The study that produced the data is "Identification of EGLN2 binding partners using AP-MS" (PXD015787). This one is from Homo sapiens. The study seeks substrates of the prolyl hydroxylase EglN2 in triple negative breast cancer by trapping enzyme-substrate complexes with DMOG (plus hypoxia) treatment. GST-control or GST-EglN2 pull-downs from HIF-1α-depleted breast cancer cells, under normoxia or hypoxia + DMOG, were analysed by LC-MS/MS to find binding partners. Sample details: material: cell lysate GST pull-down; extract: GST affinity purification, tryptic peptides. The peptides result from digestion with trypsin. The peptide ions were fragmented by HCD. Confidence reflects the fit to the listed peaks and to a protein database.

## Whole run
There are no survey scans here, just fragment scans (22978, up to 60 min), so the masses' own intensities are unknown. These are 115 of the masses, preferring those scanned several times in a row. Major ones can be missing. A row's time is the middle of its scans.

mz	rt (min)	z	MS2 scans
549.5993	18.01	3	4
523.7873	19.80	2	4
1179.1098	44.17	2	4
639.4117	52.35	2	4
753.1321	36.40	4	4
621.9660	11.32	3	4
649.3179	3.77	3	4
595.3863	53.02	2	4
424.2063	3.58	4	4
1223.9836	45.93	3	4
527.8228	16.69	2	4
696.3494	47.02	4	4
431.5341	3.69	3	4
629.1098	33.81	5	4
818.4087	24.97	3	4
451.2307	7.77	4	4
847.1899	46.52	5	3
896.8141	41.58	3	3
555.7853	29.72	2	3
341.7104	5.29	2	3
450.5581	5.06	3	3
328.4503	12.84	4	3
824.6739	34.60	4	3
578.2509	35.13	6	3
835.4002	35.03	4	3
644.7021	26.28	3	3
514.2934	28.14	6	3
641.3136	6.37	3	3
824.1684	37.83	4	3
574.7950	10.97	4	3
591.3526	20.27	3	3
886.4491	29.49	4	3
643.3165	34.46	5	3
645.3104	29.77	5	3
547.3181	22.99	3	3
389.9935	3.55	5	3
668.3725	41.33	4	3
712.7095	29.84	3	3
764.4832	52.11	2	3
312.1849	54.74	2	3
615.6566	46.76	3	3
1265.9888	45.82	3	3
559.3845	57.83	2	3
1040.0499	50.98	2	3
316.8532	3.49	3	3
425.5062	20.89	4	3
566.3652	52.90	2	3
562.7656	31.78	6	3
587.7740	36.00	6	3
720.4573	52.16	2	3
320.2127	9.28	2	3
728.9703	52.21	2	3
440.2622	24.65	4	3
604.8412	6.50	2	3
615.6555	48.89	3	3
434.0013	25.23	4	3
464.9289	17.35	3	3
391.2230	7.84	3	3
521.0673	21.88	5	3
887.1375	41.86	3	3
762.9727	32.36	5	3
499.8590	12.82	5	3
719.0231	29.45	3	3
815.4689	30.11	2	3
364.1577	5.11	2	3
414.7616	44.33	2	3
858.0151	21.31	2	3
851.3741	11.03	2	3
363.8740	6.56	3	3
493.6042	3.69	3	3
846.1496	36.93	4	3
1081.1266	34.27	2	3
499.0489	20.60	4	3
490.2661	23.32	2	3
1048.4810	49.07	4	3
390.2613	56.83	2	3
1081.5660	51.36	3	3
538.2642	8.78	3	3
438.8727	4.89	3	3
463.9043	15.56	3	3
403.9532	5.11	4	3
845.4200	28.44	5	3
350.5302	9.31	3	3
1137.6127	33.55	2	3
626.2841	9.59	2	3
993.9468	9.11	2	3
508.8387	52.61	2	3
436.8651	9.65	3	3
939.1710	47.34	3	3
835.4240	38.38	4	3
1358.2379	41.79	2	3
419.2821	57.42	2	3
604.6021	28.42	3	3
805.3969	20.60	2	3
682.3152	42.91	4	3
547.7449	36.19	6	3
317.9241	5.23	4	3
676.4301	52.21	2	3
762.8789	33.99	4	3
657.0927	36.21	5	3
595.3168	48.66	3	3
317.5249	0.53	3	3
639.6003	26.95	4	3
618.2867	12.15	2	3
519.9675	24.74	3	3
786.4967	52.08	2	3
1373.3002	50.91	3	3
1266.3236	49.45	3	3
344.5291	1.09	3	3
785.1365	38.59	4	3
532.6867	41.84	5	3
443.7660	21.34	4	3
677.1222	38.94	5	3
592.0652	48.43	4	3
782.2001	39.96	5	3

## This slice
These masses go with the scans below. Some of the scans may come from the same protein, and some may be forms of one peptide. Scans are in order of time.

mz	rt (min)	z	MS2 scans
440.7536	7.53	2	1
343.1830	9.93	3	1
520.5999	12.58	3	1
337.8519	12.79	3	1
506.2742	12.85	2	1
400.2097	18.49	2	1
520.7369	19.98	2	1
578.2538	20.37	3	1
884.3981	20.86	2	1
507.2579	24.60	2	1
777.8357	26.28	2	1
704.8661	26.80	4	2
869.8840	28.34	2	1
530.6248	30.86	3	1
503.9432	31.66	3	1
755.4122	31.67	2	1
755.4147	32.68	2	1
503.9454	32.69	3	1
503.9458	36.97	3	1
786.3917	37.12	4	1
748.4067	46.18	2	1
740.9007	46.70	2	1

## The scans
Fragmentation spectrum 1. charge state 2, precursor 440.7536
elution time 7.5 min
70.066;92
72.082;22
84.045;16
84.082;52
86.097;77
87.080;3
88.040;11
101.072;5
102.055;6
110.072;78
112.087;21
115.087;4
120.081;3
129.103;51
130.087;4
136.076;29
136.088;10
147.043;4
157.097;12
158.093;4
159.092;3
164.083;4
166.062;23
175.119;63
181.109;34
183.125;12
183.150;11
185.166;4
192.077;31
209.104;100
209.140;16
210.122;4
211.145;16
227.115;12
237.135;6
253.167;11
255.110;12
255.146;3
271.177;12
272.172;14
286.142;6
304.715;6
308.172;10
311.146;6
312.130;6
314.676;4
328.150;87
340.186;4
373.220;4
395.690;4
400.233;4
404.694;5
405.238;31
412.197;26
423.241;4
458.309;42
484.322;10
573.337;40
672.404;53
Annotation:
72.082 → immonium V
86.097 → immonium L/I
88.040 → immonium D
110.072 → immonium H
112.087 → immonium R-17
158.093 → y1-17
175.119 → y1
181.109 → a2
209.104 → b2
209.140 → int HV-28
237.135 → int HV
271.177 → y2-17
286.142 → int VDA
308.172 → b3
405.238 → y7^2+
458.309 → y4
573.337 → y5
672.404 → y6
Proposed sequence: AHVDAVIR
Certainty: 99%

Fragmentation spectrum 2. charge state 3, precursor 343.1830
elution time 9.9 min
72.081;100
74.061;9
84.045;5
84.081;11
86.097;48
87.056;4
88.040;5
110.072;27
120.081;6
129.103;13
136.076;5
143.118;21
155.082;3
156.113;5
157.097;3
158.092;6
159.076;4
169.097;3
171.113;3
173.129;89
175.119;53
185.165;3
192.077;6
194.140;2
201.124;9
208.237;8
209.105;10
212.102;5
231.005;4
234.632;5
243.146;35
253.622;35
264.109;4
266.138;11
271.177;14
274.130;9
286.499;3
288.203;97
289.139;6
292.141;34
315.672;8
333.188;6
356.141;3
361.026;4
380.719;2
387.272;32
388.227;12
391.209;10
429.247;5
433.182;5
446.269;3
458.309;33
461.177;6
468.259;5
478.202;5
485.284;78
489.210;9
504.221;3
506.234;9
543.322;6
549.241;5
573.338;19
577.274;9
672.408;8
Against scan 1, the neutral mass is about 147.03 Da heavier. Shared peaks include scan 1's y1, y4, y5 and y6. Shifted by that mass: scan 1's b2 to 356.141 (b3 here).
Annotation:
72.081 → immonium V
86.097 → immonium L/I
88.040 → immonium D
110.072 → immonium H
143.118 → int AV-28
155.082 → b2-64
158.092 → y1-17
171.113 → int AV
175.119 → y1
194.140 → y3^2+
209.105 → int AH
271.177 → y2-17
288.203 → y2
292.141 → b3-64
356.141 → b3
387.272 → y3
391.209 → b4-64
458.309 → y4
506.234 → b5-64
573.338 → y5
577.274 → b6-64
672.408 → y6
Proposed sequence: M(ox)AHVDAVIR
Certainty: 98%

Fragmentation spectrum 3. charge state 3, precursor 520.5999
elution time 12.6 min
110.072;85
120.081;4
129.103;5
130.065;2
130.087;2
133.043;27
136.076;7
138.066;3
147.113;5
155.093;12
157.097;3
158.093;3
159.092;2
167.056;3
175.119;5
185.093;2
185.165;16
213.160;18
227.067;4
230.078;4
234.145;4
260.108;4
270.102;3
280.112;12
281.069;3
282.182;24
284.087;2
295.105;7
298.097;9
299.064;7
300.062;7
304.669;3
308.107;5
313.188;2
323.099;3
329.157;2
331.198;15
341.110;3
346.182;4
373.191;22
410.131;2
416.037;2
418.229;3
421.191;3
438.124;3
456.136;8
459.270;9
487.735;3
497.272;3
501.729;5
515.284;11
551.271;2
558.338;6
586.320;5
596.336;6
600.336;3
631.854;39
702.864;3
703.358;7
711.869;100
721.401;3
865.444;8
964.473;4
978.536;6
Annotation:
110.072 → immonium H
133.043 → immonium C(cam)
136.076 → immonium Y
158.093 → y1-17
175.119 → y1
185.165 → int VI-28
213.160 → int VI
270.102 → a2
298.097 → b2
329.157 → y3-17
346.182 → y3
459.270 → y4
501.729 → b9^2+
551.271 → b10^2+
558.338 → y5
596.336 → y11^2+
631.854 → y12^2+
702.864 → y13-18^2+
703.358 → y13-17^2+
711.869 → y13^2+
721.401 → y6
865.444 → y8
978.536 → y9
Proposed sequence: HC(cam)AGRLGSYVINGR
Certainty: 99%

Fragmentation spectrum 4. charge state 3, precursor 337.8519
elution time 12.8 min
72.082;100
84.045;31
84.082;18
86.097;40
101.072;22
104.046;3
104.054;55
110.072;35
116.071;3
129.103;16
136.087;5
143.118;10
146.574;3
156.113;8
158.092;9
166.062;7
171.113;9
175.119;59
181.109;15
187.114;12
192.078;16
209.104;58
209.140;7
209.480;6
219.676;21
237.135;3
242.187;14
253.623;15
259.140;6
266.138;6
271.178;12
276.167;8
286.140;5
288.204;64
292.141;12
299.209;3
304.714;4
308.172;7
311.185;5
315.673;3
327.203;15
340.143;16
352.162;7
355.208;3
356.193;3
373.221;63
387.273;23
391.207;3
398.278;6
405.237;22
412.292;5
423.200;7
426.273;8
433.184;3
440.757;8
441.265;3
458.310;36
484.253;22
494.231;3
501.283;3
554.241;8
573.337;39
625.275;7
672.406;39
Against scan 2, this peptide measures about 15.99 Da lighter. Recurring here: scan 2's y1, y2, y3, y4, y5 and y6. Moved by the same mass: that scan's b3 to 340.143.
Annotation:
72.082 → immonium V
86.097 → immonium L/I
104.054 → immonium M
110.072 → immonium H
143.118 → int AV-28
158.092 → y1-17
171.113 → int AV
175.119 → y1
181.109 → int AH-28
209.104 → int AH
209.140 → int HV-28
237.135 → int HV
271.178 → y2-17
286.140 → int VDA
288.204 → y2
308.172 → int AHV
340.143 → b3
352.162 → int HVD
387.273 → y3
405.237 → y7^2+
423.200 → int AHVD
440.757 → y8^2+
458.310 → y4
554.241 → b5
573.337 → y5
625.275 → b6
672.406 → y6
Proposed sequence: MAHVDAVIR
Certainty: 99%

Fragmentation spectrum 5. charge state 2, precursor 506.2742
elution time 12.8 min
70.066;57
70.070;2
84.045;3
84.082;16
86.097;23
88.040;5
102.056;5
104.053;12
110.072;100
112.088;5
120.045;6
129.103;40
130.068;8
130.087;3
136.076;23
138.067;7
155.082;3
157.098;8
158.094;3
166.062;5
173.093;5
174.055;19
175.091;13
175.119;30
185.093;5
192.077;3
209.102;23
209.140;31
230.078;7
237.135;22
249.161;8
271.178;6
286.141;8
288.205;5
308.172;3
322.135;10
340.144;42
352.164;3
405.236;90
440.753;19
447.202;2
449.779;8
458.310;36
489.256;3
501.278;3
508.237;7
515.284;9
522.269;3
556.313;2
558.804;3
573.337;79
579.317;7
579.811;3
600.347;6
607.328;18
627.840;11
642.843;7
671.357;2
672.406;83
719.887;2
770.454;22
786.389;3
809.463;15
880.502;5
Same neutral mass as scan 4, at another charge and at about the same time. Shared peaks include scan 4's b3, y1, y2, y4, y5, y6, y7^2+ and y8^2+.
Annotation:
86.097 → immonium L/I
88.040 → immonium D
104.053 → immonium M
110.072 → immonium H
112.088 → immonium R-17
158.094 → y1-17
175.091 → a2
175.119 → y1
209.102 → int AH
209.140 → int HV-28
237.135 → int HV
271.178 → y2-17
286.141 → int VDA
288.205 → y2
308.172 → int AHV
322.135 → b3-18
340.144 → b3
352.164 → int HVD
405.236 → y7^2+
440.753 → y8^2+
458.310 → y4
556.313 → y5-17
573.337 → y5
672.406 → y6
809.463 → y7
880.502 → y8
Proposed sequence: MAHVDAVIR
Certainty: 99%

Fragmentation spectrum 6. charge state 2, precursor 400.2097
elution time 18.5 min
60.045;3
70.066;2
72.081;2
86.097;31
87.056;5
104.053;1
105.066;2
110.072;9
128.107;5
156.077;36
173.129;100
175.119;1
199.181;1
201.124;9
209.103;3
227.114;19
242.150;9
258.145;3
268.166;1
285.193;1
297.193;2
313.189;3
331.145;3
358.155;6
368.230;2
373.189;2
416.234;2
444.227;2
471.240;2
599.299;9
Annotation:
60.045 → a1
86.097 → immonium L/I
104.053 → immonium M
110.072 → immonium H
156.077 → y1
173.129 → a2
201.124 → b2
209.103 → y2-18
227.114 → y2
242.150 → int IGA
258.145 → b3
358.155 → y3
373.189 → int GALM
471.240 → y4
599.299 → y6
Proposed sequence: SIGALMAH
Certainty: 99%

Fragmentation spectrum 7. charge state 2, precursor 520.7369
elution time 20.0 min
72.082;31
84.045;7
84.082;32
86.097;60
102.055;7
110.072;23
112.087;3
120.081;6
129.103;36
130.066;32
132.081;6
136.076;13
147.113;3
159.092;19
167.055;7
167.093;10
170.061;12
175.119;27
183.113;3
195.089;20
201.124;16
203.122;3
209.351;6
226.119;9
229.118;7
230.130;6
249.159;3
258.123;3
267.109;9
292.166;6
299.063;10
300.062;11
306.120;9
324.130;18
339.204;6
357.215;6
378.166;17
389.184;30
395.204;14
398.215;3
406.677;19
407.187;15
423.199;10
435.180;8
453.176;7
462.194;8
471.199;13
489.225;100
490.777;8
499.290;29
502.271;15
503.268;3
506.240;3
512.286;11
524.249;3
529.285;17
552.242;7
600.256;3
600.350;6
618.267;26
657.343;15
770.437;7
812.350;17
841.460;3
Annotation:
72.082 → immonium V
84.045 → immonium E-18
102.055 → immonium E
110.072 → immonium H
112.087 → immonium R-17
175.119 → y1
201.124 → a2
229.118 → b2
306.120 → int EGH-18
324.130 → int EGH
378.166 → y6^2+
395.204 → a4
406.677 → y7^2+
423.199 → b4
453.176 → int EGHE
462.194 → y8-18^2+
471.199 → y8^2+
489.225 → y4
524.249 → a5
552.242 → b5
600.256 → y5-18
618.267 → y5
812.350 → y7
Proposed sequence: VEGHEPGC(cam)R
Certainty: 90%

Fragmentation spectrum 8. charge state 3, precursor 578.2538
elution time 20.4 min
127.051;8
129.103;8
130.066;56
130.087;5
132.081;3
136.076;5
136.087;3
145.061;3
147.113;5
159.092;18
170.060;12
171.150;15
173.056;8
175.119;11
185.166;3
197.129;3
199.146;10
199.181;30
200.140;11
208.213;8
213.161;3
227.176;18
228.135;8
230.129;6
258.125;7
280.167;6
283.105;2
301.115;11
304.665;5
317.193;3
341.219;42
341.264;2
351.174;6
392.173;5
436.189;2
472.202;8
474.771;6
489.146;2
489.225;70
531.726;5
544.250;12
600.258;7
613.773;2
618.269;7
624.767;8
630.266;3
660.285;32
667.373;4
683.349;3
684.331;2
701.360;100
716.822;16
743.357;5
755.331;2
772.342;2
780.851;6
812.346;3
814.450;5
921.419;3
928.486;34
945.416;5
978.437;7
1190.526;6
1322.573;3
Against scan 7, the neutral mass is about 692.28 Da heavier. Shared peaks include scan 7's y1, y4, y5 and y7. Shifted by that mass: scan 7's b2 to 921.419 (b8 here).
Annotation:
145.061 → a2
159.092 → immonium W
173.056 → b2
175.119 → y1
283.105 → b3-18
301.115 → b3
392.173 → y3
472.202 → y4-17
489.225 → y4
531.726 → y9^2+
600.258 → y5-18
613.773 → b11-18^2+
618.269 → y5
624.767 → y10^2+
660.285 → y11^2+
716.822 → y12^2+
755.331 → y6
772.342 → y13-17^2+
780.851 → y13^2+
812.346 → y7
921.419 → b8
978.437 → b9
Proposed sequence: GDQIAWVEGHEPGC(cam)R + a sodium ion in place of a proton (+21.982 Da) (site open)
Certainty: 90%

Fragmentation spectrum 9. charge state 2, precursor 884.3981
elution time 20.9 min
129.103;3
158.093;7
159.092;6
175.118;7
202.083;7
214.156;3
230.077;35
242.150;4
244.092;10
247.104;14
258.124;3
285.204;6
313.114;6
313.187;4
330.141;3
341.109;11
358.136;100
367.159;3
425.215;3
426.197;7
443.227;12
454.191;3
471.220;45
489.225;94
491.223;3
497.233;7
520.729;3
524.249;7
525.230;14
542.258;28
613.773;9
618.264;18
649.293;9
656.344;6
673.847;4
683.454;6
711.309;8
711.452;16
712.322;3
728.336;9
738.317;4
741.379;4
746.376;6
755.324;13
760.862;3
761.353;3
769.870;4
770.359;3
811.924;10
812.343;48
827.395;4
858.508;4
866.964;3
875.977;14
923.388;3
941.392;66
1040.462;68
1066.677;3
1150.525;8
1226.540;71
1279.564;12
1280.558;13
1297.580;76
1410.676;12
Against scan 8, this peptide measures about 35.04 Da heavier. The peaks in common include that scan's y1, y4, y5, y6 and y7.
Annotation:
158.093 → y1-17
159.092 → immonium W
175.118 → y1
202.083 → a2
214.156 → int QI-28
230.077 → b2
242.150 → int QI
258.124 → int AW
313.187 → int QIA
330.141 → a3
341.109 → b3-17
358.136 → b3
443.227 → a4
454.191 → b4-17
471.220 → b4
489.225 → y4
520.729 → y9^2+
524.249 → b5-18
525.230 → b5-17
542.258 → b5
613.773 → y10^2+
618.264 → y5
649.293 → y11^2+
711.309 → b6-17
728.336 → b6
755.324 → y6
760.862 → y13-18^2+
761.353 → y13-17^2+
769.870 → y13^2+
812.343 → y7
827.395 → b7
923.388 → y8-18
941.392 → y8
1040.462 → y9
1150.525 → b10
1226.540 → y10
1279.564 → b11
1280.558 → y11-17
1297.580 → y11
1410.676 → y12
Proposed sequence: GD(cam)QIAWVEGHEPGC(cam)R
Certainty: 50%
Other contenders: (cam)-GDQIAWVEGHEPGC(cam)R - 20%; none of these - 30%
The peaks do not settle the modification site.

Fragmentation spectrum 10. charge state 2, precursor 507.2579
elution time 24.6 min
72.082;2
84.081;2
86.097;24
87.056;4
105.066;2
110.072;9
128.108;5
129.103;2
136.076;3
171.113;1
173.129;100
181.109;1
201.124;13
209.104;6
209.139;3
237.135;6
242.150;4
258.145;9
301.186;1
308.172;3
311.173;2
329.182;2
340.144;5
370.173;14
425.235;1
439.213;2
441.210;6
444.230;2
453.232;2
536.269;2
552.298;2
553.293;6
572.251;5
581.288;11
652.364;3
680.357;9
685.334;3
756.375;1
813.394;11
Compared with scan 6, the neutral mass is about 214.10 Da heavier. The peaks in common include that scan's b2 and b3. Shifted by that mass: that scan's y1 to 370.173 (y3 here), y2 to 441.210 (y4 here), y3 to 572.251 (y5 here), y4 to 685.334 (y6 here), y6 to 813.394 (y8 here).
Annotation:
72.082 → immonium V
86.097 → immonium L/I
110.072 → immonium H
171.113 → int IG
173.129 → a2
181.109 → int AH-28
201.124 → b2
209.104 → int AH
209.139 → int HV-28
237.135 → int HV
242.150 → int IGA
258.145 → b3
301.186 → a4
308.172 → int AHV
311.173 → b4-18
329.182 → b4
340.144 → int MAH
370.173 → y3
439.213 → int MAHV
441.210 → y4
453.232 → int LMAH
572.251 → y5
685.334 → y6
756.375 → y7
813.394 → y8
Proposed sequence: SIGALMAHVD
Certainty: 99%

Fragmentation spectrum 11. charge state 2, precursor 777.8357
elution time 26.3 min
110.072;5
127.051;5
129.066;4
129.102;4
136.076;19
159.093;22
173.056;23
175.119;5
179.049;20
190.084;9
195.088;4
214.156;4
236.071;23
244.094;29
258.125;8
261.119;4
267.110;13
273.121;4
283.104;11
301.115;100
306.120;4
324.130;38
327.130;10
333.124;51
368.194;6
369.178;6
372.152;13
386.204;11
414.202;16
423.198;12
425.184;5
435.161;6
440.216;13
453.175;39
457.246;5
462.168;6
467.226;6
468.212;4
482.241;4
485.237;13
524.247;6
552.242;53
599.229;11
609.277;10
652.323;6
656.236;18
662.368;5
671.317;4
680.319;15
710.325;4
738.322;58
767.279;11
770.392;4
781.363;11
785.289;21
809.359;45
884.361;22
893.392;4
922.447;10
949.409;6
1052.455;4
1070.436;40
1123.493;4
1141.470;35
Annotation:
110.072 → immonium H
159.093 → immonium W
173.056 → b2
179.049 → y1
195.088 → int GH
236.071 → y2
244.094 → int DQ
258.125 → int AW
267.110 → int HE
273.121 → a3
283.104 → b3-18
301.115 → b3
306.120 → int EGH-18
324.130 → int EGH
333.124 → y3
386.204 → a4
414.202 → b4
423.198 → int VEGH
453.175 → int EGHE
457.246 → a5
462.168 → y4
467.226 → b5-18
468.212 → b5-17
485.237 → b5
599.229 → y5
671.317 → b6
767.279 → y7-18
770.392 → b7
785.289 → y7
884.361 → y8
1070.436 → y9
1141.470 → y10
Proposed sequence: GDQIAWVEGHEPGC(cam)
Certainty: 99%

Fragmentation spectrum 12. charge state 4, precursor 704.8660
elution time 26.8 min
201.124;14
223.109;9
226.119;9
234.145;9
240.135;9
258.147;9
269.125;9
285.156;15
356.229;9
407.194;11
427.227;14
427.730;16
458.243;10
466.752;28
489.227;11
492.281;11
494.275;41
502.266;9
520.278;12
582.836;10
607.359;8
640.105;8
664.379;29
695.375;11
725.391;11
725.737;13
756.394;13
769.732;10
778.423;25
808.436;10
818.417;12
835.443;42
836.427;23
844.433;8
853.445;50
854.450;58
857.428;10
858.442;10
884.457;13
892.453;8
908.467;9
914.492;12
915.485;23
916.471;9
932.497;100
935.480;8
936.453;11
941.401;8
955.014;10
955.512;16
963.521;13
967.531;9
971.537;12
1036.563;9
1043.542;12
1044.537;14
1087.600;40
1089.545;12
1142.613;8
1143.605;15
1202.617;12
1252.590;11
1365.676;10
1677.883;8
Annotation:
240.135 → b3-18
258.147 → b3
269.125 → int PGN
285.156 → int ING
407.194 → int GSYV
458.243 → y9-17^2+
466.752 → y9^2+
492.281 → a5
494.275 → y4
502.266 → b5-18
520.278 → b5
607.359 → y5
664.379 → y6
778.423 → y7
818.417 → y8-17
835.443 → y8
932.497 → y9
Proposed sequence: LGSYVINGRTKAMVAC(cam)YPGNGLGYVR
Certainty: 90%

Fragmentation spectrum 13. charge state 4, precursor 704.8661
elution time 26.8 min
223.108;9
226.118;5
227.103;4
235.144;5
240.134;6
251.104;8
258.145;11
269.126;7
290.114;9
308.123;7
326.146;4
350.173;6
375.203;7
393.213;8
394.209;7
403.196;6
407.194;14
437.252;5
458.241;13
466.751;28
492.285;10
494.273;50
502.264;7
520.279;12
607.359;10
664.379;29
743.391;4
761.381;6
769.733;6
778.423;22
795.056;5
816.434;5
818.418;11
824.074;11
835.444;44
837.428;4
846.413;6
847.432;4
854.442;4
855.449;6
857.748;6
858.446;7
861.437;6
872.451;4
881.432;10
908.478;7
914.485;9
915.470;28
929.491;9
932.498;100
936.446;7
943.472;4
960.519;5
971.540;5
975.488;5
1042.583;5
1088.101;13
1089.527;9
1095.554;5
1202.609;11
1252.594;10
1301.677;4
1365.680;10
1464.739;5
The same precursor as scan 12 and at about the same time. Recurring here: that scan's b5, y4, y5, y6, y7, y8, y9 and y9^2+.
Annotation:
223.108 → int SY-28
240.134 → b3-18
251.104 → int SY
258.145 → b3
269.126 → int PGN
290.114 → int GSY-18
308.123 → int GSY
326.146 → int PGNG
350.173 → int SYV
403.196 → b4-18
407.194 → int GSYV
437.252 → y3
458.241 → y9-17^2+
466.751 → y9^2+
492.285 → a5
494.273 → y4
502.264 → b5-18
520.279 → b5
607.359 → y5
664.379 → y6
778.423 → y7
818.418 → y8-17
835.444 → y8
861.437 → b16^2+
915.470 → y9-17
932.498 → y9
960.519 → b9
1095.554 → y10
Proposed sequence: LGSYVINGRTKAMVAC(cam)YPGNGLGYVR
Certainty: 90%

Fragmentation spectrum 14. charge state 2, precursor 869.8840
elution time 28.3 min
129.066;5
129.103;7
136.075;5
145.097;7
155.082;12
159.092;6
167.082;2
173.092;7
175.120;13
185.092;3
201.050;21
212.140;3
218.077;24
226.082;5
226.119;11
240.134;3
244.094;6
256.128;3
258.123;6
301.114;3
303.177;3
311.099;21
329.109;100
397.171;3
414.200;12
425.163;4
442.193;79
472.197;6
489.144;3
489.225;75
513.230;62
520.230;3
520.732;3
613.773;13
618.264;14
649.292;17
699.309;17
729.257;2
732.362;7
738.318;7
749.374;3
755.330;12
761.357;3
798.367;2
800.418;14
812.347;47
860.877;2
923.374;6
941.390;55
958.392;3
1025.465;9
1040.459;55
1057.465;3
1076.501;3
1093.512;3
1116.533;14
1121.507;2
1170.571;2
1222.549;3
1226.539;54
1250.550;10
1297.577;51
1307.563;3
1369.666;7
Relative to scan 8, this peptide measures about 6.01 Da heavier. Recurring here: scan 8's y1, y4, y5, y6 and y7.
Annotation:
155.082 → int PG
159.092 → immonium W
175.120 → y1
201.050 → b2
244.094 → int DQ
258.123 → int AW
301.114 → a3
311.099 → b3-18
329.109 → b3
414.200 → a4
425.163 → b4-17
442.193 → b4
472.197 → y4-17
489.225 → y4
513.230 → b5
520.732 → y9^2+
613.773 → y10^2+
618.264 → y5
649.292 → y11^2+
699.309 → b6
755.330 → y6
761.357 → y13-17^2+
812.347 → y7
860.877 → precursor-18^2+
923.374 → y8-18
941.390 → y8
1040.459 → y9
1093.512 → a10
1121.507 → b10
1222.549 → a11
1226.539 → y10
1250.550 → b11
1297.577 → y11
Proposed sequence: (fo)-GDQIAWVEGHEPGC(cam)R
Certainty: 85%
Other contenders: none of these - 15%

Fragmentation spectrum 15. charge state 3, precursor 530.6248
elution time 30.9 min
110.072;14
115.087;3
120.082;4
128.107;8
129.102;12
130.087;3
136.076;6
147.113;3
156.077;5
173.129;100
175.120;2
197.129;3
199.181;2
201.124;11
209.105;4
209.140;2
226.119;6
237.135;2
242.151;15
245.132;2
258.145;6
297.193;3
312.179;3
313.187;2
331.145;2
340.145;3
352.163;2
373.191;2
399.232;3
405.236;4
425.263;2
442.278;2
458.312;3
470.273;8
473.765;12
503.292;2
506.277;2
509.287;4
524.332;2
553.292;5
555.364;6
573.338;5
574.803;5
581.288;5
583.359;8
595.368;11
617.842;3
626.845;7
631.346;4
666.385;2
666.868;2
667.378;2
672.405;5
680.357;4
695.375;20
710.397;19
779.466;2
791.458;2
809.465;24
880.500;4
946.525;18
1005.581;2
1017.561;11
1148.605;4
Against scan 10, the neutral mass is about 576.35 Da heavier. Recurring here: that scan's b2 and b3. Shifted by that mass: that scan's y3 to 946.525 (y8 here), y4 to 1017.561 (y9 here), y5 to 1148.605 (y10 here).
Annotation:
110.072 → immonium H
156.077 → y1
173.129 → a2
201.124 → b2
209.105 → int AH
209.140 → int HV-28
237.135 → int HV
242.151 → int IGA
245.132 → int LM
258.145 → b3
312.179 → y2
340.145 → int MAH
352.163 → int HVD
373.191 → int GALM
405.236 → y7^2+
425.263 → y3
473.765 → y8^2+
509.287 → y9^2+
524.332 → y4
574.803 → y10^2+
595.368 → y5
631.346 → y11^2+
666.868 → y12^2+
695.375 → y13^2+
710.397 → y6
791.458 → y7-18
809.465 → y7
946.525 → y8
1017.561 → y9
1148.605 → y10
Proposed sequence: SIGALMAHVDAVIRH
Certainty: 99%

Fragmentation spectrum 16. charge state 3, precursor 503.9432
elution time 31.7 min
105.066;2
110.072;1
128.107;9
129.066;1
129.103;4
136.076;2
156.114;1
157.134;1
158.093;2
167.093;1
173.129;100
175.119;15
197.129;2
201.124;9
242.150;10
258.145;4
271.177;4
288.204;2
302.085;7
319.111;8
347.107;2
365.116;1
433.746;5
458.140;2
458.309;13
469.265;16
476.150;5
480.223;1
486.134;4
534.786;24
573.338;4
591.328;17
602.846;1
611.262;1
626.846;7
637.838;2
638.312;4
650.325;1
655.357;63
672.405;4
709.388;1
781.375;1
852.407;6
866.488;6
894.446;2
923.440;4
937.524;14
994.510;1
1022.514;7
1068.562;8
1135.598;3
Compared with scan 15, the neutral mass is about 80.04 Da lighter. Shared peaks include scan 15's b2 and b3. Moved by the same mass, divided by the ion's charge: scan 15's y8 to 866.488 (y7 here), y8^2+ to 433.746 (y7^2+ here), y9 to 937.524 (y8 here), y9^2+ to 469.265 (y8^2+ here), y10 to 1068.562 (y9 here).
Annotation:
110.072 → immonium H
129.066 → int GA
158.093 → y1-17
173.129 → a2
175.119 → y1
201.124 → b2
242.150 → int IGA
258.145 → b3
271.177 → y2-17
288.204 → y2
433.746 → y7^2+
458.309 → y4
469.265 → y8^2+
480.223 → int AH(cam)VD
534.786 → y9^2+
573.338 → y5
591.328 → y10^2+
626.846 → y11^2+
655.357 → y12^2+
672.405 → y6
866.488 → y7
937.524 → y8
1068.562 → y9
Proposed sequence: SIGALMAH(cam)VDAVIR
Certainty: 90%

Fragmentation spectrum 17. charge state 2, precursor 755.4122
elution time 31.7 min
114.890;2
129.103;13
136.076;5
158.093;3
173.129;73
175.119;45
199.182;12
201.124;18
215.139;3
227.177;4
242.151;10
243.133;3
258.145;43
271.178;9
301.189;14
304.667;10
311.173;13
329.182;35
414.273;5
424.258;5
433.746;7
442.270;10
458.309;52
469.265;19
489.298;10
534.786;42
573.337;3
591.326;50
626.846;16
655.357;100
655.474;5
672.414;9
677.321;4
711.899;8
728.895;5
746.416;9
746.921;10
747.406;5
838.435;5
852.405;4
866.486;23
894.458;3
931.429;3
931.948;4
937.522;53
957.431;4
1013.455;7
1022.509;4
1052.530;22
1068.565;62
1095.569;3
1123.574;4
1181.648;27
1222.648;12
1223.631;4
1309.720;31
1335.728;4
The same neutral mass as scan 16, at another charge and at about the same time. Shared peaks include that scan's y7^2+, y8, y8^2+, y9, y9^2+, y10^2+, y11^2+ and y12^2+.
Annotation:
158.093 → y1-17
173.129 → a2
175.119 → y1
201.124 → b2
242.151 → int IGA
258.145 → b3
271.178 → y2-17
301.189 → a4
311.173 → b4-18
329.182 → b4
414.273 → a5
424.258 → b5-18
433.746 → y7^2+
442.270 → b5
458.309 → y4
469.265 → y8^2+
534.786 → y9^2+
573.337 → y5
591.326 → y10^2+
626.846 → y11^2+
655.357 → y12^2+
711.899 → y13^2+
746.416 → precursor-18^2+
746.921 → precursor-18^2+ isotope
866.486 → y7
937.522 → y8
1052.530 → b10
1068.565 → y9
1181.648 → y10
Proposed sequence: SIGALMAH(cam)VDAVIR
Certainty: 75%
Other contenders: none of these - 25%

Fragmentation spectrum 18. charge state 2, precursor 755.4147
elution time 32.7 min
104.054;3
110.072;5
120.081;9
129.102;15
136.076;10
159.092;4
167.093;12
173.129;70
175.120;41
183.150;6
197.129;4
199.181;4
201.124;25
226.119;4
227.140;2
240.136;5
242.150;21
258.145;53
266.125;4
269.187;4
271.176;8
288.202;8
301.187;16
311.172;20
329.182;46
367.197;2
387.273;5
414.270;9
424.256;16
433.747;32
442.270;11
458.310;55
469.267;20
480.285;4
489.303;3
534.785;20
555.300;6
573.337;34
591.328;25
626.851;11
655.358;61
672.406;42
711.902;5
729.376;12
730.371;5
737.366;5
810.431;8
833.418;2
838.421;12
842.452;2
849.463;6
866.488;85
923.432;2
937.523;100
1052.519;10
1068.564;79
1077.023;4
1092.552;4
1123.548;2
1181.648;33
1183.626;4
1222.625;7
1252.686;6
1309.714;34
The same neutral mass as scan 16, at another charge. The peaks in common include that scan's y7^2+, y8, y8^2+, y9, y9^2+, y10^2+, y11^2+ and y12^2+.
Annotation:
104.054 → immonium M
110.072 → immonium H
173.129 → a2
175.120 → y1
201.124 → b2
240.136 → b3-18
242.150 → int IGA
258.145 → b3
266.125 → int AH(cam)
271.176 → y2-17
288.202 → y2
301.187 → a4
311.172 → b4-18
329.182 → b4
387.273 → y3
414.270 → a5
424.256 → b5-18
433.747 → y7^2+
442.270 → b5
458.310 → y4
469.267 → y8^2+
534.785 → y9^2+
555.300 → b6-18
573.337 → y5
591.328 → y10^2+
626.851 → y11^2+
655.358 → y12^2+
672.406 → y6
711.902 → y13^2+
810.431 → a8
838.421 → b8
849.463 → y7-17
866.488 → y7
937.523 → y8
1052.519 → b10
1068.564 → y9
1181.648 → y10
1222.625 → b12
1252.686 → y11
1309.714 → y12
Proposed sequence: SIGALMAH(cam)VDAVIR
Certainty: 90%

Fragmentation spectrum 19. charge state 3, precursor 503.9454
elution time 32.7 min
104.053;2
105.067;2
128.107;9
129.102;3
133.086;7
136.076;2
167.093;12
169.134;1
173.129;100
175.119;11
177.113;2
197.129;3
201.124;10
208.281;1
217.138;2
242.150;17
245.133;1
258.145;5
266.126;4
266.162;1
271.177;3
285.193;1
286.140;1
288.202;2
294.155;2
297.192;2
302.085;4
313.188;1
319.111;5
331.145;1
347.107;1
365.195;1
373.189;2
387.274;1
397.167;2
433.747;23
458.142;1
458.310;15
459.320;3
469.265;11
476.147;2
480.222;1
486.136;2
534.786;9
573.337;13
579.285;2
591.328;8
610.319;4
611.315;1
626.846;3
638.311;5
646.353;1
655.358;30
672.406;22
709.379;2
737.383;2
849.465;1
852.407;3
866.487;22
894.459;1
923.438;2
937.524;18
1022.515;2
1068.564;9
Same neutral mass as scan 18, in a different charge state and at about the same time. Recurring here: scan 18's y7^2+, y8, y8^2+, y9, y9^2+, y10^2+, y11^2+ and y12^2+.
Annotation:
104.053 → immonium M
173.129 → a2
175.119 → y1
201.124 → b2
217.138 → int LM-28
242.150 → int IGA
245.133 → int LM
258.145 → b3
266.126 → int AH(cam)
266.162 → int H(cam)V-28
271.177 → y2-17
286.140 → int VDA
288.202 → y2
294.155 → int H(cam)V
365.195 → int AH(cam)V
373.189 → int GALM
387.274 → y3
397.167 → int MAH(cam)
433.747 → y7^2+
458.310 → y4
469.265 → y8^2+
480.222 → int AH(cam)VD
534.786 → y9^2+
573.337 → y5
591.328 → y10^2+
626.846 → y11^2+
646.353 → y12-18^2+
655.358 → y12^2+
672.406 → y6
849.465 → y7-17
866.487 → y7
937.524 → y8
1068.564 → y9
Proposed sequence: SIGALMAH(cam)VDAVIR
Certainty: 90%

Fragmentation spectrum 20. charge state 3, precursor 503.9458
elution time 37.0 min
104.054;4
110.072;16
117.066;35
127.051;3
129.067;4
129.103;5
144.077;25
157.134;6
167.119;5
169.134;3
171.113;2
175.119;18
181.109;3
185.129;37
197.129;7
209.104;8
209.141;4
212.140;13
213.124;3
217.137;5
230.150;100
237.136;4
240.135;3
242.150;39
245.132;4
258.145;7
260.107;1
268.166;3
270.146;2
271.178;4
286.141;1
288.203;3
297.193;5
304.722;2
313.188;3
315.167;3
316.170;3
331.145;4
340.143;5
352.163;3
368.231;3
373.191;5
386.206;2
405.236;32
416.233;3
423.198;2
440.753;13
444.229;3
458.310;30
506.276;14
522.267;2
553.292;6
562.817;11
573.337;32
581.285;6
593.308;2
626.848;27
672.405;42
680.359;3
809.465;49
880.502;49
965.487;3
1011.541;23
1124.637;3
The same neutral mass as scan 18, in a different charge state, but 4 min later. A modification may sit on another residue here, which would move the fragments between the two sites. The peaks in common include scan 18's y1, y2, y4, y5 and y6.
Annotation:
104.054 → immonium M
110.072 → immonium H
117.066 → a1
129.067 → int GA
157.134 → int AL-28
171.113 → int IG
175.119 → y1
181.109 → int AH-28
185.129 → int AL
209.104 → int AH
209.141 → int HV-28
217.137 → int LM-28
230.150 → a2
237.136 → int HV
240.135 → b2-18
242.150 → int IGA
245.132 → int LM
258.145 → b2
271.178 → y2-17
286.141 → int VDA
288.203 → y2
315.167 → b3
316.170 → int ALM
340.143 → int MAH
352.163 → int HVD
373.191 → int GALM
386.206 → b4
405.236 → y7^2+
423.198 → int AHVD
440.753 → y8^2+
458.310 → y4
506.276 → y9^2+
562.817 → y10^2+
573.337 → y5
626.848 → y12^2+
672.405 → y6
809.465 → y7
880.502 → y8
1011.541 → y9
1124.637 → y10
Proposed sequence: (cam)-SIGALMAHVDAVIR
Certainty: 70%
Other contenders: none of these - 30%

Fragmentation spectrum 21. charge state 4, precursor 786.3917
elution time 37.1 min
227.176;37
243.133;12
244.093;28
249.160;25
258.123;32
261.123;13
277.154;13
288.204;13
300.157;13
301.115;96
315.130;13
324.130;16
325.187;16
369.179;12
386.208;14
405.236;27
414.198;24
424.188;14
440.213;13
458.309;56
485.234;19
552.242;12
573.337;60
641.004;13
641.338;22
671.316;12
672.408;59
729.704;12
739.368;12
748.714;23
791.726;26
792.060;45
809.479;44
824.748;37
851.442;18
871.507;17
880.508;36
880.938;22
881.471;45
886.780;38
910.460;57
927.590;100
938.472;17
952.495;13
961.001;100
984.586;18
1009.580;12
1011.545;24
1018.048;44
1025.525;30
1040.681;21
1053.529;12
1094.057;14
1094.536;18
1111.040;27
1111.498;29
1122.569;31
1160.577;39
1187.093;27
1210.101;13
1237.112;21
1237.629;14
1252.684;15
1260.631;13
Compared with scan 2, this peptide measures about 2115.01 Da heavier. Shared peaks include that scan's y2, y4, y5 and y6.
Annotation:
244.093 → int DQ
258.123 → int AW
288.204 → y2
301.115 → b3
324.130 → int EGH
386.208 → a4
405.236 → y7^2+
414.198 → b4
458.309 → y4
485.234 → b5
573.337 → y5
641.004 → y18^3+
641.338 → y18^3+ isotope
671.316 → b6
672.408 → y6
729.704 → y20^3+
748.714 → y21^3+
791.726 → y22^3+
792.060 → y22^3+ isotope
824.748 → y23^3+
880.508 → y8
886.780 → y24^3+
910.460 → y25^3+
952.495 → y18-17^2+
961.001 → y18^2+
1011.545 → y9
1025.525 → y19^2+
1094.057 → y20^2+
1122.569 → y21^2+
1187.093 → y22^2+
1252.684 → y12
Proposed sequence: GDQIAWVEGHEP(ox)GC(cam)RS(-h2o)IGALMAHVDAVIR
Certainty: 85%
Other contenders: GDQIAWVEGHEPGC(cam)RS(-h2o)IGALM(ox)AHVDAVIR - 5%
The peaks do not settle the modification site.

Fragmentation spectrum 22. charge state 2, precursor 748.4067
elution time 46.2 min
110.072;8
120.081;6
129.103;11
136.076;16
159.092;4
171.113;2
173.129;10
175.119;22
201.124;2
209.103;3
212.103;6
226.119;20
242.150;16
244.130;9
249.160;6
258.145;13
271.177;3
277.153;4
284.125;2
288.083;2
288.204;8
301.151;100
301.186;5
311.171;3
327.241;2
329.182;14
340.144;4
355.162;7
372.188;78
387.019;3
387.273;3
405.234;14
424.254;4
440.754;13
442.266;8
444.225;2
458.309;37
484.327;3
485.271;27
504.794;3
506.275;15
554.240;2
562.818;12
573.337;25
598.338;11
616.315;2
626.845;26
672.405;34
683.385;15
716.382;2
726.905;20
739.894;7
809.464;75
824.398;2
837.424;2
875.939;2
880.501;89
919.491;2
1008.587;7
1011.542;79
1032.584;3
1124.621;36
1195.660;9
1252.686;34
Relative to scan 16, this peptide measures about 14.01 Da lighter. The peaks in common include that scan's y1, y2, y4, y5 and y6. Moved by the same mass: that scan's b3 to 244.130 (b2 here).
Annotation:
110.072 → immonium H
171.113 → int IG
175.119 → y1
209.103 → int AH
226.119 → b2-18
242.150 → int IGA
244.130 → b2
271.177 → y2-17
288.204 → y2
301.151 → b3
340.144 → int MAH
372.188 → b4
387.273 → y3
405.234 → y7^2+
440.754 → y8^2+
458.309 → y4
485.271 → b5
506.275 → y9^2+
562.818 → y10^2+
573.337 → y5
598.338 → y11^2+
616.315 → b6
626.845 → y12^2+
672.405 → y6
683.385 → y13^2+
739.894 → precursor-17^2+
809.464 → y7
880.501 → y8
1011.542 → y9
1124.621 → y10
1195.660 → y11
1252.686 → y12
Proposed sequence: (carb)-SIGALMAHVDAVIR
Certainty: 90%

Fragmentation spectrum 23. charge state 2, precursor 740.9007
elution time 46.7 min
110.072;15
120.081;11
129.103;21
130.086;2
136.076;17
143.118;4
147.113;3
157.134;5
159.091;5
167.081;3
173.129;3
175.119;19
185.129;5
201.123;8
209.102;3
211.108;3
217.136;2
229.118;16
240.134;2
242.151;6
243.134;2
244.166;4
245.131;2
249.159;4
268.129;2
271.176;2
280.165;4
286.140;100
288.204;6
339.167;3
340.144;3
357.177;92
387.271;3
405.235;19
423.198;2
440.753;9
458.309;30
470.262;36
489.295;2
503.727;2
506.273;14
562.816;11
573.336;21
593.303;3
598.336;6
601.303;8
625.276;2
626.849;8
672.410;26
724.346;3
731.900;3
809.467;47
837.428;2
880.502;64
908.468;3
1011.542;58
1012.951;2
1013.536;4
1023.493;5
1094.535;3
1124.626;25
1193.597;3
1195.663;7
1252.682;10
Against scan 16, the neutral mass is about 29.02 Da lighter. Shared peaks include scan 16's y1, y2, y4, y5 and y6. Moved by the same mass: that scan's b3 to 229.118 (b2 here).
Annotation:
110.072 → immonium H
157.134 → int AL-28
175.119 → y1
185.129 → int AL
201.123 → a2
209.102 → int AH
211.108 → b2-18
217.136 → int LM-28
229.118 → b2
242.151 → int IGA
245.131 → int LM
268.129 → b3-18
271.176 → y2-17
286.140 → b3
288.204 → y2
339.167 → b4-18
340.144 → int MAH
357.177 → b4
387.271 → y3
405.235 → y7^2+
423.198 → int AHVD
440.753 → y8^2+
458.309 → y4
470.262 → b5
506.273 → y9^2+
562.816 → y10^2+
573.336 → y5
598.336 → y11^2+
601.303 → b6
626.849 → y12^2+
672.410 → y6
731.900 → precursor-18^2+
809.467 → y7
880.502 → y8
908.468 → b9
1011.542 → y9
1023.493 → b10
1094.535 → b11
1124.626 → y10
1193.597 → b12
1195.663 → y11
1252.682 → y12
Proposed sequence: (fo)-SIGALMAHVDAVIR
Certainty: 75%
Other contenders: S(fo)IGALMAHVDAVIR - 15%
The peaks do not settle the modification site.

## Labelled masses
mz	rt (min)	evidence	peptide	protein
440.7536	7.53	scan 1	AHVDAVIR	EGLN2
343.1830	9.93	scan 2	M(ox)AHVDAVIR	EGLN2
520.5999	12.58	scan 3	HC(cam)AGRLGSYVINGR	EGLN2
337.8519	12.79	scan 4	MAHVDAVIR	EGLN2
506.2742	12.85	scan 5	MAHVDAVIR	EGLN2
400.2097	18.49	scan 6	SIGALMAH	EGLN2
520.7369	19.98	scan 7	VEGHEPGC(cam)R	EGLN2
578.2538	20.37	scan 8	GDQIAWVEGHEPGC(cam)R + a sodium ion in place of a proton (+21.982 Da) (site open)	EGLN2
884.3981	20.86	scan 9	GD(cam)QIAWVEGHEPGC(cam)R (uncertain)	EGLN2, if the peptide is right
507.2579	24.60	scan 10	SIGALMAHVD	EGLN2
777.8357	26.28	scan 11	GDQIAWVEGHEPGC(cam)	EGLN2
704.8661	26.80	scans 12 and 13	LGSYVINGRTKAMVAC(cam)YPGNGLGYVR	EGLN2
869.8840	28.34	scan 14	(fo)-GDQIAWVEGHEPGC(cam)R	EGLN2
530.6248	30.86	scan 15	SIGALMAHVDAVIRH	EGLN2
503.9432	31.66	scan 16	SIGALMAH(cam)VDAVIR	EGLN2
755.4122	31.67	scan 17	SIGALMAH(cam)VDAVIR (uncertain)	EGLN2, if the peptide is right
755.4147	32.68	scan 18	SIGALMAH(cam)VDAVIR	EGLN2
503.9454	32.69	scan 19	SIGALMAH(cam)VDAVIR	EGLN2
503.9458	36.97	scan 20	(cam)-SIGALMAHVDAVIR (uncertain)	EGLN2, if the peptide is right
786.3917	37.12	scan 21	GDQIAWVEGHEP(ox)GC(cam)RS(-h2o)IGALMAHVDAVIR (site uncertain)	EGLN2
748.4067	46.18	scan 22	(carb)-SIGALMAHVDAVIR	EGLN2
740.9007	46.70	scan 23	(fo)-SIGALMAHVDAVIR (site uncertain)	EGLN2

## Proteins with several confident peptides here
- Scans 1, 2, 3, 4, 5, 6, 7, 8, 10, 11, 12, 13, 14, 15, 16, 18, 19, 21, 22 and 23: 12 peptides of Prolyl hydroxylase EGLN2 (EGLN2, Q96KS0). These scans cover residues 237-296 of its 407 residues. Scans 9, 17 and 20 may belong here too.